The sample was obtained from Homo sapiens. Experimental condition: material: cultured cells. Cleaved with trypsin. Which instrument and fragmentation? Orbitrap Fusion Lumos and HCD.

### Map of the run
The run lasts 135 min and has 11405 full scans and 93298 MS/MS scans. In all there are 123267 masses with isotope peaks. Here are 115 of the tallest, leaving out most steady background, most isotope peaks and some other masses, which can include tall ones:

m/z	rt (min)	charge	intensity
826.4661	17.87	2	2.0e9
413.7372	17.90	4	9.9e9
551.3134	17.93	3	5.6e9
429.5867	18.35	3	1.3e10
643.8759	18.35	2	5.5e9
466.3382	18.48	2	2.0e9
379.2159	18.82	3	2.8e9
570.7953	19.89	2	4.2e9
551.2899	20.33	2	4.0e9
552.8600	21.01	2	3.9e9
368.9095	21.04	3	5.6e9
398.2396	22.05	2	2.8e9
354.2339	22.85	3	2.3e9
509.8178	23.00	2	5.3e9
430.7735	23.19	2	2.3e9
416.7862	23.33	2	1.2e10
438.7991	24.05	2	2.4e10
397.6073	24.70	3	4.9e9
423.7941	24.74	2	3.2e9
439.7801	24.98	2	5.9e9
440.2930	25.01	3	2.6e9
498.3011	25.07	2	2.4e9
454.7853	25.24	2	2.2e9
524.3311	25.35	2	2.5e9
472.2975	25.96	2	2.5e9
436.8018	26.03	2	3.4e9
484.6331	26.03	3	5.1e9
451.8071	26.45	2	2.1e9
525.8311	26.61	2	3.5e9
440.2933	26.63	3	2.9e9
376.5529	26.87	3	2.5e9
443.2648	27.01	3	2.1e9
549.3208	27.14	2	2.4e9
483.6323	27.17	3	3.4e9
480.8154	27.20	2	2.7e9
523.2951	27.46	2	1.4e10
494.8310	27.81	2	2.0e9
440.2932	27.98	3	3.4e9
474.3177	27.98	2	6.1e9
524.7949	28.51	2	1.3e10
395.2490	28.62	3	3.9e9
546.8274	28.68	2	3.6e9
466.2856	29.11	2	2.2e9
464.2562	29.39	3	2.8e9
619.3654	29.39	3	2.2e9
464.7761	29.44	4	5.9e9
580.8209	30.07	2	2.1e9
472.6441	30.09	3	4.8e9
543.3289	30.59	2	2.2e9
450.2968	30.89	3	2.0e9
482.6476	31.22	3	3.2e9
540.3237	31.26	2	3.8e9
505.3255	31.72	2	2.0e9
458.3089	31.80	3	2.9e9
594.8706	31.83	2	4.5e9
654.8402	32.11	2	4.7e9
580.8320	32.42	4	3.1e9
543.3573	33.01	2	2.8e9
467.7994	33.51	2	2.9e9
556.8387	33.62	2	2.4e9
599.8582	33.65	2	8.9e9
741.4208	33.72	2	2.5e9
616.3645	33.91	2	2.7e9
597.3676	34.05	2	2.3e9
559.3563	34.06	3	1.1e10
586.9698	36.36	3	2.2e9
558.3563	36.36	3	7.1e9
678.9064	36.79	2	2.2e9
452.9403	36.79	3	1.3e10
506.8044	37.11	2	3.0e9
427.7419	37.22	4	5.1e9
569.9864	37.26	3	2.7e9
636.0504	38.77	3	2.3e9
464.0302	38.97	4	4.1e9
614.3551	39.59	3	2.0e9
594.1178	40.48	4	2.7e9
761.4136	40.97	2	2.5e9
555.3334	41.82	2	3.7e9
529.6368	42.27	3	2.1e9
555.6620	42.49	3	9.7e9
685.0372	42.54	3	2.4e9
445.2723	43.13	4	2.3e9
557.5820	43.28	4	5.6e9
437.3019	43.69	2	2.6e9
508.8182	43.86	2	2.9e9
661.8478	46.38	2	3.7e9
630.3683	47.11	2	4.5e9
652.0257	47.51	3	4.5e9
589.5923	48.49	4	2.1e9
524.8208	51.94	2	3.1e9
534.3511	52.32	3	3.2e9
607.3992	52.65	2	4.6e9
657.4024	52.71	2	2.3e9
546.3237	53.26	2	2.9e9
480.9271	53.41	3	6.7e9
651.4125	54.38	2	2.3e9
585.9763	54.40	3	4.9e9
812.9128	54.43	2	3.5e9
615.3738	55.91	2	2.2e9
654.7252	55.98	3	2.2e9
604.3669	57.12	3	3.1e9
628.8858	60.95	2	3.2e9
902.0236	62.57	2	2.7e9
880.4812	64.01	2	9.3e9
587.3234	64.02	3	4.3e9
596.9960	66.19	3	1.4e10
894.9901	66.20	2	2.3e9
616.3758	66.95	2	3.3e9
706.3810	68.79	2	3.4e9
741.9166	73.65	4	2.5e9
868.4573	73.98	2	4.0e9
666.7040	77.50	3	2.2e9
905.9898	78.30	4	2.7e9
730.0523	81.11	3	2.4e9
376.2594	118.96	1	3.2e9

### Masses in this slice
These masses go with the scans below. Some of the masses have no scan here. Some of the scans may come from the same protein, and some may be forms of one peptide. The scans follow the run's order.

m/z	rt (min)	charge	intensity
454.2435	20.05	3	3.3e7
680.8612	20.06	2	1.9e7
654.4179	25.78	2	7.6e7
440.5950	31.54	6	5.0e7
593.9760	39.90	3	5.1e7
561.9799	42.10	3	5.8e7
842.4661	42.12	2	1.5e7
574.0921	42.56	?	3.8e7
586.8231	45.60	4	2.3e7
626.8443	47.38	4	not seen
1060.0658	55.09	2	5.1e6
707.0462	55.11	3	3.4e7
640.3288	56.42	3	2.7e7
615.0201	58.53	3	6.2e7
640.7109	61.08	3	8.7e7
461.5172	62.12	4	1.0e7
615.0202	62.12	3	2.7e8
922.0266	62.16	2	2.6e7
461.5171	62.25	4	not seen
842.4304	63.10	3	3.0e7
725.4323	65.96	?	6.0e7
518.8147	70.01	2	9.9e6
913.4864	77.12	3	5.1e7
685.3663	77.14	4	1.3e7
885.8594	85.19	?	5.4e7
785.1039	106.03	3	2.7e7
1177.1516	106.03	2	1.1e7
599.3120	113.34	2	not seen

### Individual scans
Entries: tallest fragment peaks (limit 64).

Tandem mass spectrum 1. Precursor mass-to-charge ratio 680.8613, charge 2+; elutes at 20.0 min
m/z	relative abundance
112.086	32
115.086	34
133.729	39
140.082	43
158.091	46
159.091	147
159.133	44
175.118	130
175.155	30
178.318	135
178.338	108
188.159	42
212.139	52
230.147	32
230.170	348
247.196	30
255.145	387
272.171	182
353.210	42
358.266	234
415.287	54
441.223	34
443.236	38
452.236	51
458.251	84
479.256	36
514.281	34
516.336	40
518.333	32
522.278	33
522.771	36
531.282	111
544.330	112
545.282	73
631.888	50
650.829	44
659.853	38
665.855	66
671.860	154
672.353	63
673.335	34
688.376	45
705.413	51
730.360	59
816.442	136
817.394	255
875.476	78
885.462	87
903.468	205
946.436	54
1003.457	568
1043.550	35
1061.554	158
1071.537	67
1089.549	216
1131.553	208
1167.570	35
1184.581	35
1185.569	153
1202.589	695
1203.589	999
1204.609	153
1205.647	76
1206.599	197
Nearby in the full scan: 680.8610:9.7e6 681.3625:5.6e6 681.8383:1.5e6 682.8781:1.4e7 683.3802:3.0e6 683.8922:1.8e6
Labelled peaks: 175.118 (y1+ +R), 272.171 (y2+ +P), 458.251 (y3+ +W), 545.282 (y4+ +S), 673.335 (y5+ +Q), 730.360 (y6+ +G), 817.394 (y7+ +S), 946.436 (y8+ +E), 1003.457 (y9+ +G), 358.266 (b1+ +[TMT6plex]-K), 415.287 (b2+ +G), 544.330 (b3+ +E), 688.376 (b5+ +SG), 816.442 (b6+ +Q), 903.468 (b7+ +S), 452.236 (b7++), 1089.549 (b8+ +W), 158.091 (y1-NH3+), 255.145 (y2-NH3+), 441.223 (y3-NH3+), 885.462 (b7-H2O+), 443.236 (b7-H2O++), 1071.537 (b8-H2O+), 516.336 (a3+), 875.476 (a7+), 1061.554 (a8+), 671.860 (parent-H2O++), 672.353 (parent-NH3++), 112.086 (Imm-R-NH3), 159.091 (Imm-W), 230.170 (tag ion)
Peptide call: [TMT6plex]-KGESGQSWPR
Probability: 0.95
Other candidates: K[TMT6plex]GESGQSWPR (prob. 0.05)

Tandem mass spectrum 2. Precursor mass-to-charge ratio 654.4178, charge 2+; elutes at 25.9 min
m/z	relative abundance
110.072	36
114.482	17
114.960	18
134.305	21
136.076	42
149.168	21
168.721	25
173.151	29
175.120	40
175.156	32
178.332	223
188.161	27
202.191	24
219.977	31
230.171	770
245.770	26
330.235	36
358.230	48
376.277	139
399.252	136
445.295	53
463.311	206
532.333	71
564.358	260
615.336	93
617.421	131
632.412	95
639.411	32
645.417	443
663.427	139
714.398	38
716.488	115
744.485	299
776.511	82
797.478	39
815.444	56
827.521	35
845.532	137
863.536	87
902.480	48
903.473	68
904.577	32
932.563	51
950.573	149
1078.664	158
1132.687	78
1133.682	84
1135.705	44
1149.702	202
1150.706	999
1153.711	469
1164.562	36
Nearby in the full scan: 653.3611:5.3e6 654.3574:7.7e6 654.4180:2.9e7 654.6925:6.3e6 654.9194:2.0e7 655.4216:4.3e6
Labelled peaks: 376.277 (y1+ +K[TMT6plex]), 463.311 (y2+ +S), 564.358 (y3+ +T), 663.427 (y4+ +V), 776.511 (y5+ +L), 863.536 (y6+ +S), 950.573 (y7+ +S), 445.295 (b2+ +K[TMT6plex]S), 532.333 (b3+ +S), 645.417 (b4+ +L), 744.485 (b5+ +V), 845.532 (b6+ +T), 932.563 (b7+ +S), 827.521 (b6-H2O+), 617.421 (a4+), 716.488 (a5+), 230.171 (tag ion)
Peptide call: K[TMT6plex]SSLVTSK[TMT6plex]
Probability: 0.50
Other candidates: [TMT6plex]-KSSLVTSK[TMT6plex] (prob. 0.45)

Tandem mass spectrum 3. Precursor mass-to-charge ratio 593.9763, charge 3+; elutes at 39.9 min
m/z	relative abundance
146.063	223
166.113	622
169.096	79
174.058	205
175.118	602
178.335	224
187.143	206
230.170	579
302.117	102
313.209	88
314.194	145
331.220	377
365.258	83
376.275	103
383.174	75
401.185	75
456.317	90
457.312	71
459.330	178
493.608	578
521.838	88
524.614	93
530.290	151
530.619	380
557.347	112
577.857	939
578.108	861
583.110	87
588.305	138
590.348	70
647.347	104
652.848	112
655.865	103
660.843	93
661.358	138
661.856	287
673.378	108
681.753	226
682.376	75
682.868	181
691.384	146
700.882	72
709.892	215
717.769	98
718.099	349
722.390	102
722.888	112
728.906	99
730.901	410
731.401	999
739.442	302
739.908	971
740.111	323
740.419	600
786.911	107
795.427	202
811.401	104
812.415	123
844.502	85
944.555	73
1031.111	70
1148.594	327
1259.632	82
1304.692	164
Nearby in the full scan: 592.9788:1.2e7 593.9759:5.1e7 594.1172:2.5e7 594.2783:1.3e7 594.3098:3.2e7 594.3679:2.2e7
Labelled peaks: 175.118 (y1+ +R), 331.220 (y2+ +R), 166.113 (y2++), 655.865 (y8++), 691.384 (y9++ +A), 739.908 (y10++ +P), 493.608 (y10+++), 174.058 (b1+ +[Acetyl]-M), 302.117 (b2+ +Q), 313.209 (y2-H2O+), 314.194 (y2-NH3+), 647.347 (y8-NH3++), 682.376 (y9-H2O++), 682.868 (y9-NH3++), 730.901 (y10-H2O++), 731.401 (y10-NH3++), 795.427 (y11-NH3++), 146.063 (a1+), 588.305 (parent-NH3+++), 230.170 (tag ion)
Peptide call: [Acetyl]-MQPASAK[TMT6plex]WYDRR
Probability: 0.99

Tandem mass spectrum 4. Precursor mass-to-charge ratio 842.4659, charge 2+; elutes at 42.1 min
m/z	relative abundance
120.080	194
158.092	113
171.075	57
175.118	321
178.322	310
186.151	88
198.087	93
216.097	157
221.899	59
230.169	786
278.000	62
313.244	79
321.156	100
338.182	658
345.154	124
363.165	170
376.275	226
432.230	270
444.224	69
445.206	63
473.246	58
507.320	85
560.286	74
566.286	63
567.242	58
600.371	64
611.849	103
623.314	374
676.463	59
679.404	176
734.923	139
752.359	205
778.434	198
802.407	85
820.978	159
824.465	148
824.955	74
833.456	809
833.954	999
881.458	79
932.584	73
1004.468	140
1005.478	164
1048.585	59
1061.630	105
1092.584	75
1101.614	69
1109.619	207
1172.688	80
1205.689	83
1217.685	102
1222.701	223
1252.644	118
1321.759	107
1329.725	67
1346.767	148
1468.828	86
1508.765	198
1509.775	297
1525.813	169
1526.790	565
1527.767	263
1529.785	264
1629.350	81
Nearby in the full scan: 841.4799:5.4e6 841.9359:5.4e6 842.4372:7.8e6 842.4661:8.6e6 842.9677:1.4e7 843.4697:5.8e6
Labelled peaks: 175.118 (y1+ +R), 338.182 (y2+ +Y), 566.286 (y4+ +VE), 623.314 (y5+ +G), 752.359 (y6+ +E), 1109.619 (y7+ +K[TMT6plex]), 1222.701 (y8+ +L), 611.849 (y8++), 1321.759 (y9+ +V), 1468.828 (y10+ +F), 734.923 (y10++), 778.434 (y11++ +S), 216.097 (b2+ +QS), 363.165 (b3+ +F), 932.584 (b6+ +VLK[TMT6plex]), 1061.630 (b7+ +E), 1346.767 (b10+ +GVE), 158.092 (y1-NH3+), 321.156 (y2-NH3+), 1092.584 (y7-NH3+), 1205.689 (y8-NH3+), 198.087 (b2-H2O+), 345.154 (b3-H2O+), 444.224 (b4-H2O+), 445.206 (b4-NH3+), 1101.614 (b8-NH3+), 1329.725 (b10-NH3+), 833.456 (parent-H2O++), 833.954 (parent-NH3++), 120.080 (Imm-F), 230.169 (tag ion)
Peptide call: QSFVLK[TMT6plex]EGVEYR
Probability: 0.99

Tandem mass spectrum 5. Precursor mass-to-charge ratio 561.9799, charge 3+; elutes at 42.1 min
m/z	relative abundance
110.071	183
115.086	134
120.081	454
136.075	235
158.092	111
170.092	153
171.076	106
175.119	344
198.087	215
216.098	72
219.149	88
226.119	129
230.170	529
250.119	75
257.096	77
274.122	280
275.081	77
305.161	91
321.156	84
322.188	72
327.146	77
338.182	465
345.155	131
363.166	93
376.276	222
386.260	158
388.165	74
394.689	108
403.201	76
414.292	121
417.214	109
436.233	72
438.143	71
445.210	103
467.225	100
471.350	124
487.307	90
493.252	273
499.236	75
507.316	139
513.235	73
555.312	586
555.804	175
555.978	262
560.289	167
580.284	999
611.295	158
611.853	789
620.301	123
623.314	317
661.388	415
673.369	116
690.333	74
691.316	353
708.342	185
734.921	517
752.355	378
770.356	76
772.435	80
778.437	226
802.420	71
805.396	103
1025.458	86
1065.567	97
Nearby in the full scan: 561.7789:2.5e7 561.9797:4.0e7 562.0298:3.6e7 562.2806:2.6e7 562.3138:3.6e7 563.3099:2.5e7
Same neutral mass as scan 4, at another charge and at about the same time. Shared peaks include scan 4's b3+, y1+, y2+, y5+, y6+, y8++, y10++ and y11++.
Labelled peaks: 175.119 (y1+ +R), 338.182 (y2+ +Y), 467.225 (y3+ +E), 623.314 (y5+ +GV), 752.355 (y6+ +E), 555.312 (y7++ +K[TMT6plex]), 611.853 (y8++ +L), 661.388 (y9++ +V), 734.921 (y10++ +F), 778.437 (y11++ +S), 216.098 (b2+ +QS), 363.166 (b3+ +F), 158.092 (y1-NH3+), 321.156 (y2-NH3+), 198.087 (b2-H2O+), 345.155 (b3-H2O+), 445.210 (b4-NH3+), 555.978 (parent-H2O+++), 471.350 (internal LK[TMT6plex]), 487.307 (internal K[TMT6plex]E), 120.081 (Imm-F), 136.075 (Imm-Y), 230.170 (tag ion)
Peptide call: QSFVLK[TMT6plex]EGVEYR
Probability: 0.99

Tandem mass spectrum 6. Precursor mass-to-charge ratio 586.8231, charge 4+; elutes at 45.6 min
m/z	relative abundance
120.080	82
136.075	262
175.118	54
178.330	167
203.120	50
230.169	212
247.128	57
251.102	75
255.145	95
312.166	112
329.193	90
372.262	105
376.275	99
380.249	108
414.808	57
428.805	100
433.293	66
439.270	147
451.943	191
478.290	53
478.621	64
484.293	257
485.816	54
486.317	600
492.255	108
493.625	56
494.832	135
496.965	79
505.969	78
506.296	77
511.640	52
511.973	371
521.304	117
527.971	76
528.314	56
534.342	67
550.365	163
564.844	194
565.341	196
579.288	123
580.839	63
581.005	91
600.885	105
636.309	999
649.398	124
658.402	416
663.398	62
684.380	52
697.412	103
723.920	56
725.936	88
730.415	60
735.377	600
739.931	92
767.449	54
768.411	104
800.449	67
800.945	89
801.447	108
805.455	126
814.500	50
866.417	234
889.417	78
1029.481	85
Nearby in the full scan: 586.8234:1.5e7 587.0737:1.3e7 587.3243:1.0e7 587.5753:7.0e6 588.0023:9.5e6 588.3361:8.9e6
Labelled peaks: 175.118 (y1+ +R), 329.193 (y3+ +GP), 492.255 (y4+ +Y), 579.288 (y5+ +S), 636.309 (y6+ +G), 735.377 (y7+ +V), 866.417 (y8+ +M), 1029.481 (y9+ +Y), 550.365 (b6++), 600.885 (b7++ +T), 658.402 (b8++ +D), 439.270 (b8+++), 739.931 (b9++ +Y), 493.625 (b9+++), 805.455 (b10++ +M), 255.145 (y2-NH3+), 312.166 (y3-NH3+), 649.398 (b8-H2O++), 251.102 (internal SY), 136.075 (Imm-Y), 230.169 (tag ion)
Peptide call: GVK[TMT6plex]IDK[TMT6plex]TDYMVGSYGPR
Probability: 0.99

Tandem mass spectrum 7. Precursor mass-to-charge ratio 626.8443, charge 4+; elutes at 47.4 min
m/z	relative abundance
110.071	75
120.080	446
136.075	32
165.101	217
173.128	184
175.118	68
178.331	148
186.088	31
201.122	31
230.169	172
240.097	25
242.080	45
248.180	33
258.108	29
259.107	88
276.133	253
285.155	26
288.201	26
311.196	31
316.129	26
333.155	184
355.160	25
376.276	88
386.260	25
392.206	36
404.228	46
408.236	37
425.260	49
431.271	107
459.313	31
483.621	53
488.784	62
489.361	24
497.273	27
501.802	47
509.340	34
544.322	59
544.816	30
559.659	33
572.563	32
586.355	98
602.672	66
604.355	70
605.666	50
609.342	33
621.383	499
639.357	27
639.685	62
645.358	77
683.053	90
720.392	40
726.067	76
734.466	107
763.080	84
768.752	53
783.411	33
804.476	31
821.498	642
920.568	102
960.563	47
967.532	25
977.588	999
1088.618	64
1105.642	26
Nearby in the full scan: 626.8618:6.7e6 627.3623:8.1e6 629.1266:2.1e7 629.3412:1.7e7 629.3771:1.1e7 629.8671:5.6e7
Labelled peaks: 376.276 (y1+ +K[TMT6plex]), 431.271 (y5++), 488.784 (y6++ +D), 483.621 (y8+++ +K[TMT6plex]D), 559.659 (y10+++ +LD), 602.672 (y11+++ +E), 967.532 (y12++ +Q), 645.358 (y12+++), 683.053 (y13+++ +I), 726.067 (y14+++ +E), 768.752 (y15+++ +Q), 201.122 (b2+ +SI), 173.128 (a2+), 230.169 (tag ion)
Peptide call: SIQEIQELDK[TMT6plex]DDESLRK[TMT6plex]
Probability: 0.75

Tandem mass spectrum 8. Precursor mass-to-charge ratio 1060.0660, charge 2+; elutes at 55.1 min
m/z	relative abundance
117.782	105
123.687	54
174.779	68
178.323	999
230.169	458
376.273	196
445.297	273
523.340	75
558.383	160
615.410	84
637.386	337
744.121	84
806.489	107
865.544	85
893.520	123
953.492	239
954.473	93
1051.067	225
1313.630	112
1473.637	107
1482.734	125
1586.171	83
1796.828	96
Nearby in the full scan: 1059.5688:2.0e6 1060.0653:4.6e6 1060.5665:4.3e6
Labelled peaks: 376.273 (y1+ +K[TMT6plex]), 523.340 (y2+ +F), 637.386 (y3+ +N), 953.492 (y7+), 1313.630 (y10+ +SC[Carbamidomethyl]L), 445.297 (b2+ +SK[TMT6plex]), 558.383 (b3+ +L), 806.489 (b5+ +TF), 893.520 (b6+ +S), 1482.734 (b12+), 1051.067 (parent-H2O++), 230.169 (tag ion)
Peptide call: SK[TMT6plex]LTFSC[Carbamidomethyl]LGGSDNFK[TMT6plex]
Probability: 0.99

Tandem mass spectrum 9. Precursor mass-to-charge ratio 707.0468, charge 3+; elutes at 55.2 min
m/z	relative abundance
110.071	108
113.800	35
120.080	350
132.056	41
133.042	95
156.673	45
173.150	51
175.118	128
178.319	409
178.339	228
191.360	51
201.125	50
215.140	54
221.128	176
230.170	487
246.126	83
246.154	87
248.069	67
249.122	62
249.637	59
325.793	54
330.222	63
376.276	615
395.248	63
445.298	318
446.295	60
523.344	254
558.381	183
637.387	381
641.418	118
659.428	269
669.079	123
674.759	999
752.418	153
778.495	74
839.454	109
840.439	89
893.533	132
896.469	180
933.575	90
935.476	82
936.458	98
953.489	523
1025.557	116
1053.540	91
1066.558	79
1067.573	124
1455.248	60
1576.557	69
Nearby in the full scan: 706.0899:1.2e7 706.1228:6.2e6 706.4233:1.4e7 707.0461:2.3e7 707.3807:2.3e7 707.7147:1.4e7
Same neutral mass as scan 8, in a different charge state and at about the same time. Recurring here: scan 8's b2+, b3+, b6+, y1+, y2+, y3+ and y7+.
Labelled peaks: 376.276 (y1+ +K[TMT6plex]), 523.344 (y2+ +F), 637.387 (y3+ +N), 752.418 (y4+ +D), 839.454 (y5+ +S), 896.469 (y6+ +G), 953.489 (y7+ +G), 445.298 (b2+ +SK[TMT6plex]), 558.381 (b3+ +L), 659.428 (b4+ +T), 330.222 (b4++), 893.533 (b6+ +FS), 935.476 (y7-H2O+), 936.458 (y7-NH3+), 641.418 (b4-H2O+), 215.140 (internal LT), 221.128 (internal TF-CO), 248.069 (internal SC[Carbamidomethyl]), 249.122 (internal TF), 120.080 (Imm-F), 133.042 (Imm-C(cam)), 230.170 (tag ion)
Peptide call: SK[TMT6plex]LTFSC[Carbamidomethyl]LGGSDNFK[TMT6plex]
Probability: 0.99

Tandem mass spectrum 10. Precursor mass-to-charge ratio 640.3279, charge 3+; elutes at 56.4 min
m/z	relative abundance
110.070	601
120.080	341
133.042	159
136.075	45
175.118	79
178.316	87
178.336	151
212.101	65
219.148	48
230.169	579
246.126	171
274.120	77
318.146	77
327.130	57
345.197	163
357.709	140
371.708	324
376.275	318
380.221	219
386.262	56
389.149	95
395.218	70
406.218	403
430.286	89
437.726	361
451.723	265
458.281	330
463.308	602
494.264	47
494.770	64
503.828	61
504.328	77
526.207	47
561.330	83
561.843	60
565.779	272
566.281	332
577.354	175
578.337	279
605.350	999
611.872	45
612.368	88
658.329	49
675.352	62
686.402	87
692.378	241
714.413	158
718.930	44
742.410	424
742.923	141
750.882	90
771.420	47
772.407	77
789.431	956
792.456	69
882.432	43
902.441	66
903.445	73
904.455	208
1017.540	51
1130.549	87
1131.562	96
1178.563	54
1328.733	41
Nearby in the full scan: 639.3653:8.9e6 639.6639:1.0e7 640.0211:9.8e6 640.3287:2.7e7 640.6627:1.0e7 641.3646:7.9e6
Labelled peaks: 376.275 (y1+ +K[TMT6plex]), 463.308 (y2+ +S), 578.337 (y3+ +D), 692.378 (y4+ +N), 789.431 (y5+ +P), 395.218 (y5++), 904.455 (y6+ +D), 1017.540 (y7+ +I), 345.197 (b1+ +[TMT6plex]-D), 458.281 (b2+ +L), 605.350 (b3+ +F), 742.410 (b4+ +H), 371.708 (b4++), 902.441 (b5+ +C[Carbamidomethyl]), 451.723 (b5++), 1130.549 (b7+ +ID), 565.779 (b7++), 675.352 (y4-NH3+), 771.420 (y5-H2O+), 772.407 (y5-NH3+), 430.286 (a2+), 577.354 (a3+), 714.413 (a4+), 212.101 (internal PN), 246.126 (internal C[Carbamidomethyl]I-CO), 274.120 (internal C[Carbamidomethyl]I), 327.130 (internal DPN), 389.149 (internal C[Carbamidomethyl]ID), 526.207 (internal HC[Carbamidomethyl]ID), 110.070 (Imm-H), 120.080 (Imm-F), 133.042 (Imm-C(cam)), 230.169 (tag ion), 566.281 (b7++ isotope), 903.445 (b5+ isotope), 1131.562 (b7+ isotope)
Peptide call: [TMT6plex]-DLFHC[Carbamidomethyl]IDPNDSK[TMT6plex]
Probability: 0.99

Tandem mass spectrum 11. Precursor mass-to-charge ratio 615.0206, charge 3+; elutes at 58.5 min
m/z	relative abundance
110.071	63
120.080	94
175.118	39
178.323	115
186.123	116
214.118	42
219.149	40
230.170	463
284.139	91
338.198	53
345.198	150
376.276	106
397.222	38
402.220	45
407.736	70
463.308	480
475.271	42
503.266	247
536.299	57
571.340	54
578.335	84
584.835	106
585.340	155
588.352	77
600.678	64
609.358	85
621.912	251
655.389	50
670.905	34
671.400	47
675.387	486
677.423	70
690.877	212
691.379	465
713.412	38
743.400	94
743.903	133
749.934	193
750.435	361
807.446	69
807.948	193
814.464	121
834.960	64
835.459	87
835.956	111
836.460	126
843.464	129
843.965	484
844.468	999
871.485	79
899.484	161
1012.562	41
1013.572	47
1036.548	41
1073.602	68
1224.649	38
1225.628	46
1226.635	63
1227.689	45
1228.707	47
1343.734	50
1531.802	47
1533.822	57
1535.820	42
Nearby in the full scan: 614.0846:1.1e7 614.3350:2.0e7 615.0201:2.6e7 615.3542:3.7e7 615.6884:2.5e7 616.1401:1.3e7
Labelled peaks: 376.276 (y1+ +K[TMT6plex]), 463.308 (y2+ +S), 578.335 (y3+ +D), 675.387 (y4+ +P), 338.198 (y4++), 749.934 (y11++), 345.198 (b1+ +[TMT6plex]-N[Deamidated]), 402.220 (b2+ +G), 503.266 (b3+ +T), 899.484 (b6+ +LPW), 1012.562 (b7+ +L), 584.835 (b8++ +R), 690.877 (b10++ +PD), 814.464 (y5-NH3+), 407.736 (y5-NH3++), 475.271 (a3+), 871.485 (a6+), 397.222 (internal LPW), 230.170 (tag ion), 1013.572 (b7+ isotope)
Peptide call: [TMT6plex]-N[Deamidated]GTLPWLRPDSK[TMT6plex]
Probability: 0.99

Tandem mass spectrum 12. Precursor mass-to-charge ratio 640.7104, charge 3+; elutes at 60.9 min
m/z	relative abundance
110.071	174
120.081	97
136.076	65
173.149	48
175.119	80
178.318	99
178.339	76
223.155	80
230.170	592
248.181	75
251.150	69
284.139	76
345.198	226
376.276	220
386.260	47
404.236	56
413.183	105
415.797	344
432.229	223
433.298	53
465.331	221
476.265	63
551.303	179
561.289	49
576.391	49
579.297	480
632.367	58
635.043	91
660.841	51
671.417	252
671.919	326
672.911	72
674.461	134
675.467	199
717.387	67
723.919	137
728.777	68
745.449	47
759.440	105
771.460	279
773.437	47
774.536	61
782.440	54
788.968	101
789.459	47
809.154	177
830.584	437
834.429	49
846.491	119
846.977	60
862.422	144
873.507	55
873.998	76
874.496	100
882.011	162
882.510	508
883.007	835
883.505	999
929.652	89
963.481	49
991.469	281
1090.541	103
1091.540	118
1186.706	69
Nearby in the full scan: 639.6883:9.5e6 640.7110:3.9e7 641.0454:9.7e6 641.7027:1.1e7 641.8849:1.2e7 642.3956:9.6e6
Labelled peaks: 376.276 (y1+ +K[TMT6plex]), 830.584 (y3+ +PK[TMT6plex]), 415.797 (y3++), 929.652 (y4+ +V), 465.331 (y4++), 671.417 (y7++ +PWE), 345.198 (b1+ +[TMT6plex]-D), 432.229 (b2+ +S), 579.297 (b3+ +F), 862.422 (b5+ +PW), 991.469 (b6+ +E), 1090.541 (b7+ +V), 561.289 (b3-H2O+), 404.236 (a2+), 551.303 (a3+), 834.429 (a5+), 963.481 (a6+), 635.043 (parent-NH3+++), 413.183 (internal PWE), 120.081 (Imm-F), 230.170 (tag ion), 671.919 (y7++ isotope), 1091.540 (b7+ isotope)
Peptide call: [TMT6plex]-DSFPWEVPK[TMT6plex]K[TMT6plex]
Probability: 0.99

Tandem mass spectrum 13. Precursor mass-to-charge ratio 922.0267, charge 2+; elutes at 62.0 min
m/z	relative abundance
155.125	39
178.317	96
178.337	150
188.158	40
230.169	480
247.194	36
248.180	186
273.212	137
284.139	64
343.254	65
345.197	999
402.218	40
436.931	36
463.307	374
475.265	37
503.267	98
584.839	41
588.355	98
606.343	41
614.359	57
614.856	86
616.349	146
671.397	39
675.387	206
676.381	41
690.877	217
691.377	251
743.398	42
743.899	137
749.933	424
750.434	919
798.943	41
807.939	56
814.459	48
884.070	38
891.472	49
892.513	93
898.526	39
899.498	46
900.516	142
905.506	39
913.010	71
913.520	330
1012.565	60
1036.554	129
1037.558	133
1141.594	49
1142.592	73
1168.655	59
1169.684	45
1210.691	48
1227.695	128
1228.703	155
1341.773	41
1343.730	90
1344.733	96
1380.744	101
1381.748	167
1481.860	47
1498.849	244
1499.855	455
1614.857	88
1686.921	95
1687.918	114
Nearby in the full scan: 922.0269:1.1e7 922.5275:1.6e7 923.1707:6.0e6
The same neutral mass as scan 11, at another charge, but 4 min later. The peaks in common include scan 11's b2+, b3+, b7+, b8++, b10++, y2+, y4+ and y11++.
Labelled peaks: 463.307 (y2+ +SK[TMT6plex]), 675.387 (y4+ +PD), 1227.695 (y8+), 614.359 (y8++), 1498.849 (y11+ +GTL), 749.933 (y11++), 345.197 (b1+ +[TMT6plex]-N[Deamidated]), 402.218 (b2+ +G), 503.267 (b3+ +T), 616.349 (b4+ +L), 1012.565 (b7+ +PWL), 1168.655 (b8+ +R), 584.839 (b8++), 1380.744 (b10+ +PD), 690.877 (b10++), 814.459 (y5-NH3+), 475.265 (a3+), 588.355 (a4+), 913.520 (parent-NH3++), 284.139 (internal PW), 230.169 (tag ion), 614.856 (y8++ isotope), 691.377 (b10++ isotope), 1228.703 (y8+ isotope), 1381.748 (b10+ isotope)
Peptide call: [TMT6plex]-N[Deamidated]GTLPWLRPDSK[TMT6plex]
Probability: 0.99

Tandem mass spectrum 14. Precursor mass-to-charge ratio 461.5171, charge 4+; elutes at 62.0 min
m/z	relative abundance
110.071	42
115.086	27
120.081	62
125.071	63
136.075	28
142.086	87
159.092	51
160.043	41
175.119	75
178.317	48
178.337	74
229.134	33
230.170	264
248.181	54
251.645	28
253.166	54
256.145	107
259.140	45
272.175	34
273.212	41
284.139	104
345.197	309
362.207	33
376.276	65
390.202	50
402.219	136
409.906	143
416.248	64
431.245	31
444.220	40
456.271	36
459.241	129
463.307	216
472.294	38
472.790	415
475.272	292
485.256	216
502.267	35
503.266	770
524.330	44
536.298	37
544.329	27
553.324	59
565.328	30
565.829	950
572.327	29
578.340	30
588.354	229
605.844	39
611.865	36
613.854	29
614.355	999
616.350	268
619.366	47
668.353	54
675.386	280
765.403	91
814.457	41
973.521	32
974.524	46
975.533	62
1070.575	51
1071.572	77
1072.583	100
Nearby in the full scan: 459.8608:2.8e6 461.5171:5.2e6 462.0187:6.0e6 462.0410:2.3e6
The same neutral mass as scan 13, at another charge and at about the same time. Shared peaks include that scan's b1+, b2+, b3+, b4+, y2+, y4+ and y8++.
Labelled peaks: 376.276 (y1+ +K[TMT6plex]), 463.307 (y2+ +S), 578.340 (y3+ +D), 675.386 (y4+ +P), 416.248 (y5++ +R), 472.790 (y6++ +L), 565.829 (y7++ +W), 614.355 (y8++ +P), 409.906 (y8+++), 345.197 (b1+ +[TMT6plex]-N[Deamidated]), 402.219 (b2+ +G), 503.266 (b3+ +T), 616.350 (b4+ +L), 814.457 (y5-NH3+), 605.844 (y8-NH3++), 485.256 (b3-H2O+), 475.272 (a3+), 588.354 (a4+), 256.145 (internal PW-CO), 284.139 (internal PW), 456.271 (internal WLR), 553.324 (internal PWLR), 765.403 (internal PWLRPD), 159.092 (Imm-W), 230.170 (tag ion)
Peptide call: [TMT6plex]-N[Deamidated]GTLPWLRPDSK[TMT6plex]
Probability: 0.99

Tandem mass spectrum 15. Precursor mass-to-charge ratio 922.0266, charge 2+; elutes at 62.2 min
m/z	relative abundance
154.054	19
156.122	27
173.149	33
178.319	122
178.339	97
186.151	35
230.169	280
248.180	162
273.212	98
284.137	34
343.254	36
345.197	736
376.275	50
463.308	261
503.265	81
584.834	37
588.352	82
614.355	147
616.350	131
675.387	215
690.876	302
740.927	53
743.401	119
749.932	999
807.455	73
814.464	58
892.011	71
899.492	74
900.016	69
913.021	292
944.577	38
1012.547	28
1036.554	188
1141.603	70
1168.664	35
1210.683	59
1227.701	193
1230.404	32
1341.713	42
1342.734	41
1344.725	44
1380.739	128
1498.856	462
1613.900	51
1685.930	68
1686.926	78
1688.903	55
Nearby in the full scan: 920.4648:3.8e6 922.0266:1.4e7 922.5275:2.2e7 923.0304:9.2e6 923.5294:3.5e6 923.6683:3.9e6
Same precursor as scan 13 and at about the same time. Shared peaks include that scan's b10+, b10++, y2+, y4+, y8+, y8++, y11+ and y11++.
Labelled peaks: 376.275 (y1+ +K[TMT6plex]), 463.308 (y2+ +S), 675.387 (y4+ +PD), 944.577 (y6+ +LR), 1227.701 (y8+ +PW), 614.355 (y8++), 1498.856 (y11+ +GTL), 749.932 (y11++), 345.197 (b1+ +[TMT6plex]-N[Deamidated]), 503.265 (b3+ +GT), 616.350 (b4+ +L), 1168.664 (b8+), 584.834 (b8++), 1380.739 (b10+ +PD), 690.876 (b10++), 814.464 (y5-NH3+), 1210.683 (y8-NH3+), 740.927 (y11-H2O++), 588.352 (a4+), 913.021 (parent-H2O++), 284.137 (internal PW), 230.169 (tag ion)
Peptide call: [TMT6plex]-N[Deamidated]GTLPWLRPDSK[TMT6plex]
Probability: 0.99

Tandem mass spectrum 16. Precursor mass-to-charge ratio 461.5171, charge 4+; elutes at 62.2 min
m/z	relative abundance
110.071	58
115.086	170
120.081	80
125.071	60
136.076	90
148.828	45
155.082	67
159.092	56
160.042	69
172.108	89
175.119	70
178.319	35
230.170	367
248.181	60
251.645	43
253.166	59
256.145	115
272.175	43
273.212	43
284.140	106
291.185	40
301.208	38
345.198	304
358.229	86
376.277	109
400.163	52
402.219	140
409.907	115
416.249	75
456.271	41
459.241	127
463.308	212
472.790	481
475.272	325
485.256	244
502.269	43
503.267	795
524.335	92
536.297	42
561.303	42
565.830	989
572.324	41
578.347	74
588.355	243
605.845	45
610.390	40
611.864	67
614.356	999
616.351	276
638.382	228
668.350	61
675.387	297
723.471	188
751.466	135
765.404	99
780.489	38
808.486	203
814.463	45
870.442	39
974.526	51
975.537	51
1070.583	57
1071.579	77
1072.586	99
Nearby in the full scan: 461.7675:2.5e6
Same precursor as scan 14 and at about the same time. Recurring here: that scan's y1+, y2+, y4+, y5++, y6++, y7++, y8++ and y8+++.
Labelled peaks: 376.277 (y1+ +K[TMT6plex]), 463.308 (y2+ +S), 675.387 (y4+ +PD), 416.249 (y5++ +R), 472.790 (y6++ +L), 565.830 (y7++ +W), 614.356 (y8++ +P), 409.907 (y8+++), 345.198 (b1+ +[TMT6plex]-N[Deamidated]), 402.219 (b2+ +G), 503.267 (b3+ +T), 616.351 (b4+ +L), 814.463 (y5-NH3+), 605.845 (y8-NH3++), 485.256 (b3-H2O+), 475.272 (a3+), 588.355 (a4+), 256.145 (internal PW-CO), 284.140 (internal PW), 456.271 (internal WLR), 765.404 (internal PWLRPD), 159.092 (Imm-W), 230.170 (tag ion)
Peptide call: [TMT6plex]-N[Deamidated]GTLPWLRPDSK[TMT6plex]
Probability: 0.99

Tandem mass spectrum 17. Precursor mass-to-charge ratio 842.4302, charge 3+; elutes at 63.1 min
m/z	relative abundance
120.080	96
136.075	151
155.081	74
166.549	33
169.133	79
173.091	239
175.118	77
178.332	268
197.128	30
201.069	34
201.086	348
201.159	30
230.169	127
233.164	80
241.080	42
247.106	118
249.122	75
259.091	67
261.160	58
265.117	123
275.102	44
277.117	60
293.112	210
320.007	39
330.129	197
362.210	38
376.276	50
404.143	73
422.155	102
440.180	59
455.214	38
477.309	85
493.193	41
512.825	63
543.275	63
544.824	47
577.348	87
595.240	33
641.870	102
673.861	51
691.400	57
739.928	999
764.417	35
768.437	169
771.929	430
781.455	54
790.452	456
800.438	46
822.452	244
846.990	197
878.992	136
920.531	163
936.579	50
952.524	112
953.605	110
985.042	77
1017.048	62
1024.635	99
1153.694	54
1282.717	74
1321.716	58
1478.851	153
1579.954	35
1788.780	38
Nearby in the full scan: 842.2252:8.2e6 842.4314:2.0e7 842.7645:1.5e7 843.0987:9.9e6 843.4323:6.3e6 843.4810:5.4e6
Labelled peaks: 175.118 (y1+ +R), 544.824 (y8++), 673.861 (y10++ +EE), 771.929 (y12++ +PV), 822.452 (y13++ +T), 878.992 (y14++ +L), 952.524 (y15++ +F), 1017.048 (y16++ +E), 201.086 (b2+ +AE), 330.129 (b3+ +E), 493.193 (b4+ +Y), 953.605 (y7-CH4SO+), 512.825 (y8-CH4SO++), 641.870 (y10-CH4SO++), 1478.851 (y12-CH4SO+), 739.928 (y12-CH4SO++), 790.452 (y13-CH4SO++), 846.990 (y14-CH4SO++), 920.531 (y15-CH4SO++), 985.042 (y16-CH4SO++), 173.091 (a2+), 404.143 (internal EEY-H2O), 422.155 (internal EEY), 440.180 (internal YEF), 455.214 (internal PVEE), 120.080 (Imm-F), 136.075 (Imm-Y), 230.169 (tag ion)
Peptide call: AEEYEFLTPVEEAPK[TMT6plex]GM[Oxidation]LAR
Probability: 0.98

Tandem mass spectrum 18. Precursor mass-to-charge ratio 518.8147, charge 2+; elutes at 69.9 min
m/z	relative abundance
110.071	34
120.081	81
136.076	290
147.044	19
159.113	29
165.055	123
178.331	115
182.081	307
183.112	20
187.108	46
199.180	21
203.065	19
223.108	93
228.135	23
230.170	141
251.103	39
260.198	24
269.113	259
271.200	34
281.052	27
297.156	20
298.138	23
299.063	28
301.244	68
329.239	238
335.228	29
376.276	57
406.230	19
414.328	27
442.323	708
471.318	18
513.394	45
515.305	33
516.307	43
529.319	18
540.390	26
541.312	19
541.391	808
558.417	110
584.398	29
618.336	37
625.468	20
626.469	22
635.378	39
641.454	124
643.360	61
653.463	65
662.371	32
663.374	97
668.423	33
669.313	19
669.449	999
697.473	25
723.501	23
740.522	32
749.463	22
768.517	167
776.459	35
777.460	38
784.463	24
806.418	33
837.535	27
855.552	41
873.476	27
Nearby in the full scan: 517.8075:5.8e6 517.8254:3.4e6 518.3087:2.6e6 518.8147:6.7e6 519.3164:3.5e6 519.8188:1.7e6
Labelled peaks: 182.081 (y1+ +Y), 269.113 (y2+ +S), 329.239 (b1+ +[TMT6plex]-V), 442.323 (b2+ +L), 541.391 (b3+ +V), 669.449 (b4+ +Q), 768.517 (b5+ +V), 855.552 (b6+ +S), 251.103 (y2-H2O+), 837.535 (b6-H2O+), 301.244 (a1+), 414.328 (a2+), 513.394 (a3+), 641.454 (a4+), 740.522 (a5+), 159.113 (internal VS-CO), 187.108 (internal VS), 228.135 (internal VQ), 136.076 (Imm-Y), 230.170 (tag ion)
Peptide call: [TMT6plex]-VLVQVSY
Probability: 0.99

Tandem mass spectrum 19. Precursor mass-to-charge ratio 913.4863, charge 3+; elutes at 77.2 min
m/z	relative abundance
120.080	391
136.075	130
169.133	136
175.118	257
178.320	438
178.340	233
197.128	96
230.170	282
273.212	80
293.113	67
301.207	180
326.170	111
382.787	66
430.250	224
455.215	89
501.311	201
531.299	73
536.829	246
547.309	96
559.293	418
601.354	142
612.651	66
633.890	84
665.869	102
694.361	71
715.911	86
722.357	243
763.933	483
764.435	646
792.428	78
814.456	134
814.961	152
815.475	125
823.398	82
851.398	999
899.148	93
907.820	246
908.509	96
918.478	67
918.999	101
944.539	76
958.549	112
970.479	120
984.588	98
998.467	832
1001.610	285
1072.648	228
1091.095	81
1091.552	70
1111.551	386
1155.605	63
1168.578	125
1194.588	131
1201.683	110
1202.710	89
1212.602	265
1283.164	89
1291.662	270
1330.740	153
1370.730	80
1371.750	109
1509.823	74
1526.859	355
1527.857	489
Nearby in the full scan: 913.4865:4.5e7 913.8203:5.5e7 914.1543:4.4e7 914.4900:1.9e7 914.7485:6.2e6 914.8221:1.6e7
Labelled peaks: 175.118 (y1+ +R), 547.309 (y5+), 1001.610 (y7+ +PK[TMT6plex]), 501.311 (y7++), 1072.648 (y8+ +A), 536.829 (y8++), 1201.683 (y9+ +E), 601.354 (y9++), 1330.740 (y10+ +E), 665.869 (y10++), 1526.859 (y12+ +PV), 763.933 (y12++), 814.456 (y13++ +T), 944.539 (y15++ +FL), 301.207 (b1+ +[TMT6plex]-A), 430.250 (b2+ +E), 559.293 (b3+ +E), 722.357 (b4+ +Y), 851.398 (b5+ +E), 998.467 (b6+ +F), 1111.551 (b7+ +L), 1212.602 (b8+ +T), 984.588 (y7-NH3+), 1509.823 (y12-NH3+), 1194.588 (b8-H2O+), 273.212 (a1+), 531.299 (a3+), 694.361 (a4+), 970.479 (a6+), 907.820 (parent-NH3+++), 169.133 (internal PV-CO), 197.128 (internal PV), 293.113 (internal EY), 326.170 (internal PVE), 455.215 (internal PVEE), 120.080 (Imm-F), 136.075 (Imm-Y), 230.170 (tag ion), 764.435 (y12++ isotope), 814.961 (y13++ isotope), 1527.857 (y12+ isotope)
Peptide call: [TMT6plex]-AEEYEFLTPVEEAPK[TMT6plex]GMLAR
Probability: 0.99

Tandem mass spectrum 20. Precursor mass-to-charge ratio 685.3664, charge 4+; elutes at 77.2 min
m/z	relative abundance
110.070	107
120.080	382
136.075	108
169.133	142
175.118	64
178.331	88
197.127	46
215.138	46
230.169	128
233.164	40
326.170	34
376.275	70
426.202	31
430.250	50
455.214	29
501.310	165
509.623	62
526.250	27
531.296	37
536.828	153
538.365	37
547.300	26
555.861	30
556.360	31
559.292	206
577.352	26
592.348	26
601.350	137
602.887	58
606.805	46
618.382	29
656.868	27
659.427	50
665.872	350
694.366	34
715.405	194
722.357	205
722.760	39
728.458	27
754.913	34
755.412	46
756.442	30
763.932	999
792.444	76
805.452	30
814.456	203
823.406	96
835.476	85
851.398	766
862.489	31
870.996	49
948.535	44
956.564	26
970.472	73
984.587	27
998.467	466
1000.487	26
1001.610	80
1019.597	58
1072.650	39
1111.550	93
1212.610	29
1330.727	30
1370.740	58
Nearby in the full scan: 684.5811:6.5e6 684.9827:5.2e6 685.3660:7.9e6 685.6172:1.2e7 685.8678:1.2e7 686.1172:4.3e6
Same neutral mass as scan 19, in a different charge state and at about the same time. Shared peaks include scan 19's y7++, y8+, y8++, y9++, y10+, y10++, y12++ and y13++.
Labelled peaks: 175.118 (y1+ +R), 547.300 (y5+), 1001.610 (y7+ +PK[TMT6plex]), 501.310 (y7++), 1072.650 (y8+ +A), 536.828 (y8++), 601.350 (y9++ +E), 1330.727 (y10+ +E), 665.872 (y10++), 715.405 (y11++ +V), 763.932 (y12++ +P), 509.623 (y12+++), 814.456 (y13++ +T), 870.996 (y14++ +L), 430.250 (b2+ +[TMT6plex]-AE), 559.292 (b3+ +E), 722.357 (b4+ +Y), 851.398 (b5+ +E), 998.467 (b6+ +F), 1111.550 (b7+ +L), 984.587 (y7-NH3+), 592.348 (y9-H2O++), 656.868 (y10-H2O++), 755.412 (y12-NH3++), 805.452 (y13-H2O++), 862.489 (y14-NH3++), 531.296 (a3+), 694.366 (a4+), 823.406 (a5+), 970.472 (a6+), 169.133 (internal PV-CO), 197.127 (internal PV), 215.138 (internal LT), 326.170 (internal PVE), 455.214 (internal PVEE), 526.250 (internal PVEEA), 120.080 (Imm-F), 136.075 (Imm-Y), 230.169 (tag ion)
Peptide call: [TMT6plex]-AEEYEFLTPVEEAPK[TMT6plex]GMLAR
Probability: 0.99

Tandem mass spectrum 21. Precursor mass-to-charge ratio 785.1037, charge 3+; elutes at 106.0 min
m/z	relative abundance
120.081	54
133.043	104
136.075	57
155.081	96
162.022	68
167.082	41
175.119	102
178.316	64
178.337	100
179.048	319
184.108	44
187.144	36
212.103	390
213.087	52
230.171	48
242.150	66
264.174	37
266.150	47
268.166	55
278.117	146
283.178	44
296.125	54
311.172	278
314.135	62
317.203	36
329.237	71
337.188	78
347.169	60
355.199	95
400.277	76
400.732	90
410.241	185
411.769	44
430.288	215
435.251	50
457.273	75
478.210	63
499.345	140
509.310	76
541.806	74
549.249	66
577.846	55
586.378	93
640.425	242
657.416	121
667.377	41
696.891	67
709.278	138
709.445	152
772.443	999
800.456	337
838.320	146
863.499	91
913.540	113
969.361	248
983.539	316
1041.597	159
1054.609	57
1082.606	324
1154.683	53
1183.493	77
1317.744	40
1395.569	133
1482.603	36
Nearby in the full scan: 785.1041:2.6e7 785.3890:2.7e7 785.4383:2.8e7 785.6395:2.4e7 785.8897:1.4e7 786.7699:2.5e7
Labelled peaks: 179.048 (y1+ +C[Carbamidomethyl]), 278.117 (y2+ +V), 329.237 (b1+ +[TMT6plex]-V), 400.277 (b2+ +A), 499.345 (b3+ +V), 586.378 (b4+ +S), 657.416 (b5+ +A), 772.443 (b6+ +D), 983.539 (b8+ +PN), 1082.606 (b9+ +V), 1054.609 (a9+), 311.172 (internal PNV), 410.241 (internal VPNV), 509.310 (internal PNVVV), 133.043 (Imm-C(cam)), 230.171 (tag ion)
Peptide call: [TMT6plex]-VAVSADPNVPNVVVTGLTLVC[Carbamidomethyl]
Probability: 0.99

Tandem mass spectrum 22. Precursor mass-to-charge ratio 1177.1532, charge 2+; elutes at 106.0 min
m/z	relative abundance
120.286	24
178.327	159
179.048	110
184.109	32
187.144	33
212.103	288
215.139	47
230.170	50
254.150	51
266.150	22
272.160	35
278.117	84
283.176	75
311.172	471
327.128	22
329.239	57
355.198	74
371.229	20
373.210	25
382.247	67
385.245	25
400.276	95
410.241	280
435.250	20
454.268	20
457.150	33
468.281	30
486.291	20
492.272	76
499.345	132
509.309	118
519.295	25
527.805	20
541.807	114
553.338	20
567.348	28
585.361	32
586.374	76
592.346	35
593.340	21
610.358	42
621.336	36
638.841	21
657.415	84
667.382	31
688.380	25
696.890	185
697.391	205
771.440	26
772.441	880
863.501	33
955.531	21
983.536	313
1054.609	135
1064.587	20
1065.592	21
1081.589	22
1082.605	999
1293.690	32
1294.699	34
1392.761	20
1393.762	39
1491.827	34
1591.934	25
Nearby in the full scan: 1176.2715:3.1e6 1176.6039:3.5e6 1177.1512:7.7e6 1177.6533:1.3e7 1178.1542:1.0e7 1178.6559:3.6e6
Same neutral mass as scan 21, at another charge and at about the same time. The peaks in common include that scan's b3+, b4+, b5+, b6+, b8+, b9+, y1+ and y2+.
Labelled peaks: 179.048 (y1+ +C[Carbamidomethyl]), 278.117 (y2+ +V), 329.239 (b1+ +[TMT6plex]-V), 400.276 (b2+ +A), 499.345 (b3+ +V), 586.374 (b4+ +S), 657.415 (b5+ +A), 772.441 (b6+ +D), 983.536 (b8+ +PN), 1082.605 (b9+ +V), 1293.690 (b11+ +PN), 1392.761 (b12+ +V), 1491.827 (b13+ +V), 1064.587 (b9-H2O+), 1054.609 (a9+), 184.109 (internal PN-CO), 187.144 (internal LT-CO), 212.103 (internal PN), 215.139 (internal LT), 254.150 (internal TGL-H2O), 272.160 (internal TGL), 311.172 (internal PNV), 327.128 (internal DPN), 371.229 (internal VTGL), 373.210 (internal TGLT), 385.245 (internal GLTL), 410.241 (internal VPNV), 509.309 (internal PNVVV), 610.358 (internal PNVVVT), 621.336 (internal PNVPNV), 230.170 (tag ion), 1065.592 (b9-H2O+ isotope), 1294.699 (b11+ isotope)
Peptide call: [TMT6plex]-VAVSADPNVPNVVVTGLTLVC[Carbamidomethyl]
Probability: 0.99

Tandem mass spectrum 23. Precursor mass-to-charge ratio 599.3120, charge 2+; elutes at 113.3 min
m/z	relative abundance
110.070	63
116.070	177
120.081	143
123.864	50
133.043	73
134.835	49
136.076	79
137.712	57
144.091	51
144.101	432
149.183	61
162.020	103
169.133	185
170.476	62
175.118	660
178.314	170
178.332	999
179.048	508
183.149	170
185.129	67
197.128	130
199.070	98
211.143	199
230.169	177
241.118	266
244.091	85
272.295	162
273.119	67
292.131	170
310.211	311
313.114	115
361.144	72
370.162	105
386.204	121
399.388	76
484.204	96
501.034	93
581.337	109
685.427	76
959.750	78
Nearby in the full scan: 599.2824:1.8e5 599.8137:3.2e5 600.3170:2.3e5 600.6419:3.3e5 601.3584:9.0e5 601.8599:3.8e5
Labelled peaks: -
Peptide call: none found

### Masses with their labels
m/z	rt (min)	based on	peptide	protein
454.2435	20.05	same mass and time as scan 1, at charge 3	[TMT6plex]-KGESGQSWPR (site uncertain)	PTGES3
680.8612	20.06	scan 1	[TMT6plex]-KGESGQSWPR (site uncertain)	PTGES3
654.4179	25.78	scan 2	K[TMT6plex]SSLVTSK[TMT6plex] (site uncertain)	ENSA
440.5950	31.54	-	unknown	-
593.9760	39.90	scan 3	[Acetyl]-MQPASAK[TMT6plex]WYDRR	PTGES3
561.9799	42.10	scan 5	QSFVLK[TMT6plex]EGVEYR	ARHGDIA
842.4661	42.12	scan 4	QSFVLK[TMT6plex]EGVEYR	ARHGDIA
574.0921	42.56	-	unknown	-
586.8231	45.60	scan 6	GVK[TMT6plex]IDK[TMT6plex]TDYMVGSYGPR	ARHGDIA
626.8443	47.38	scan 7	SIQEIQELDK[TMT6plex]DDESLRK[TMT6plex] (uncertain)	ARHGDIA, if the peptide is right
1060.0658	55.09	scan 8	SK[TMT6plex]LTFSC[Carbamidomethyl]LGGSDNFK[TMT6plex]	PTGES3
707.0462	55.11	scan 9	SK[TMT6plex]LTFSC[Carbamidomethyl]LGGSDNFK[TMT6plex]	PTGES3
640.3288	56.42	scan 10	[TMT6plex]-DLFHC[Carbamidomethyl]IDPNDSK[TMT6plex]	PTGES3
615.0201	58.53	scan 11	[TMT6plex]-N[Deamidated]GTLPWLRPDSK[TMT6plex]	MAT2A
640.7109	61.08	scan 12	[TMT6plex]-DSFPWEVPK[TMT6plex]K[TMT6plex]	MAT2A
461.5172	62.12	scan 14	[TMT6plex]-N[Deamidated]GTLPWLRPDSK[TMT6plex]	MAT2A
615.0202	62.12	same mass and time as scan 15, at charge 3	[TMT6plex]-N[Deamidated]GTLPWLRPDSK[TMT6plex]	MAT2A
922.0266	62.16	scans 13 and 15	[TMT6plex]-N[Deamidated]GTLPWLRPDSK[TMT6plex]	MAT2A
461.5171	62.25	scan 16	[TMT6plex]-N[Deamidated]GTLPWLRPDSK[TMT6plex]	MAT2A
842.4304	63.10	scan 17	AEEYEFLTPVEEAPK[TMT6plex]GM[Oxidation]LAR	ARHGDIA
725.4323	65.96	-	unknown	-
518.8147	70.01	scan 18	[TMT6plex]-VLVQVSY	MAT2A (or a close relative)
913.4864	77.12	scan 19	[TMT6plex]-AEEYEFLTPVEEAPK[TMT6plex]GMLAR	ARHGDIA
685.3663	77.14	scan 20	[TMT6plex]-AEEYEFLTPVEEAPK[TMT6plex]GMLAR	ARHGDIA
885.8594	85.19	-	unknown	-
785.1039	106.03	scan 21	[TMT6plex]-VAVSADPNVPNVVVTGLTLVC[Carbamidomethyl]	ARHGDIA
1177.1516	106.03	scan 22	[TMT6plex]-VAVSADPNVPNVVVTGLTLVC[Carbamidomethyl]	ARHGDIA
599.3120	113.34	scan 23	unknown	-

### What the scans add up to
- Scans 1, 3, 8, 9 and 10: 4 peptides of Prostaglandin E synthase 3 (PTGES3, Q15185). These scans cover residues 1-12, 34-48, 54-65 and 79-88 of its 160 residues.
- Scans 4, 5, 6, 17, 19, 20, 21 and 22: 4 peptides of Rho GDP-dissociation inhibitor 1 (ARHGDIA, P52565). These scans cover residues 59-79, 100-111 and 136-172 of its 204 residues. Scan 7 may belong here too.
- Scans 11, 12, 13, 14, 15, 16 and 18: 3 peptides of S-adenosylmethionine synthase isoform type-2 (MAT2A, P31153). These scans cover residues 170-181, 314-320 and 383-392 of its 395 residues. 1 of the peptides could also come from a close relative.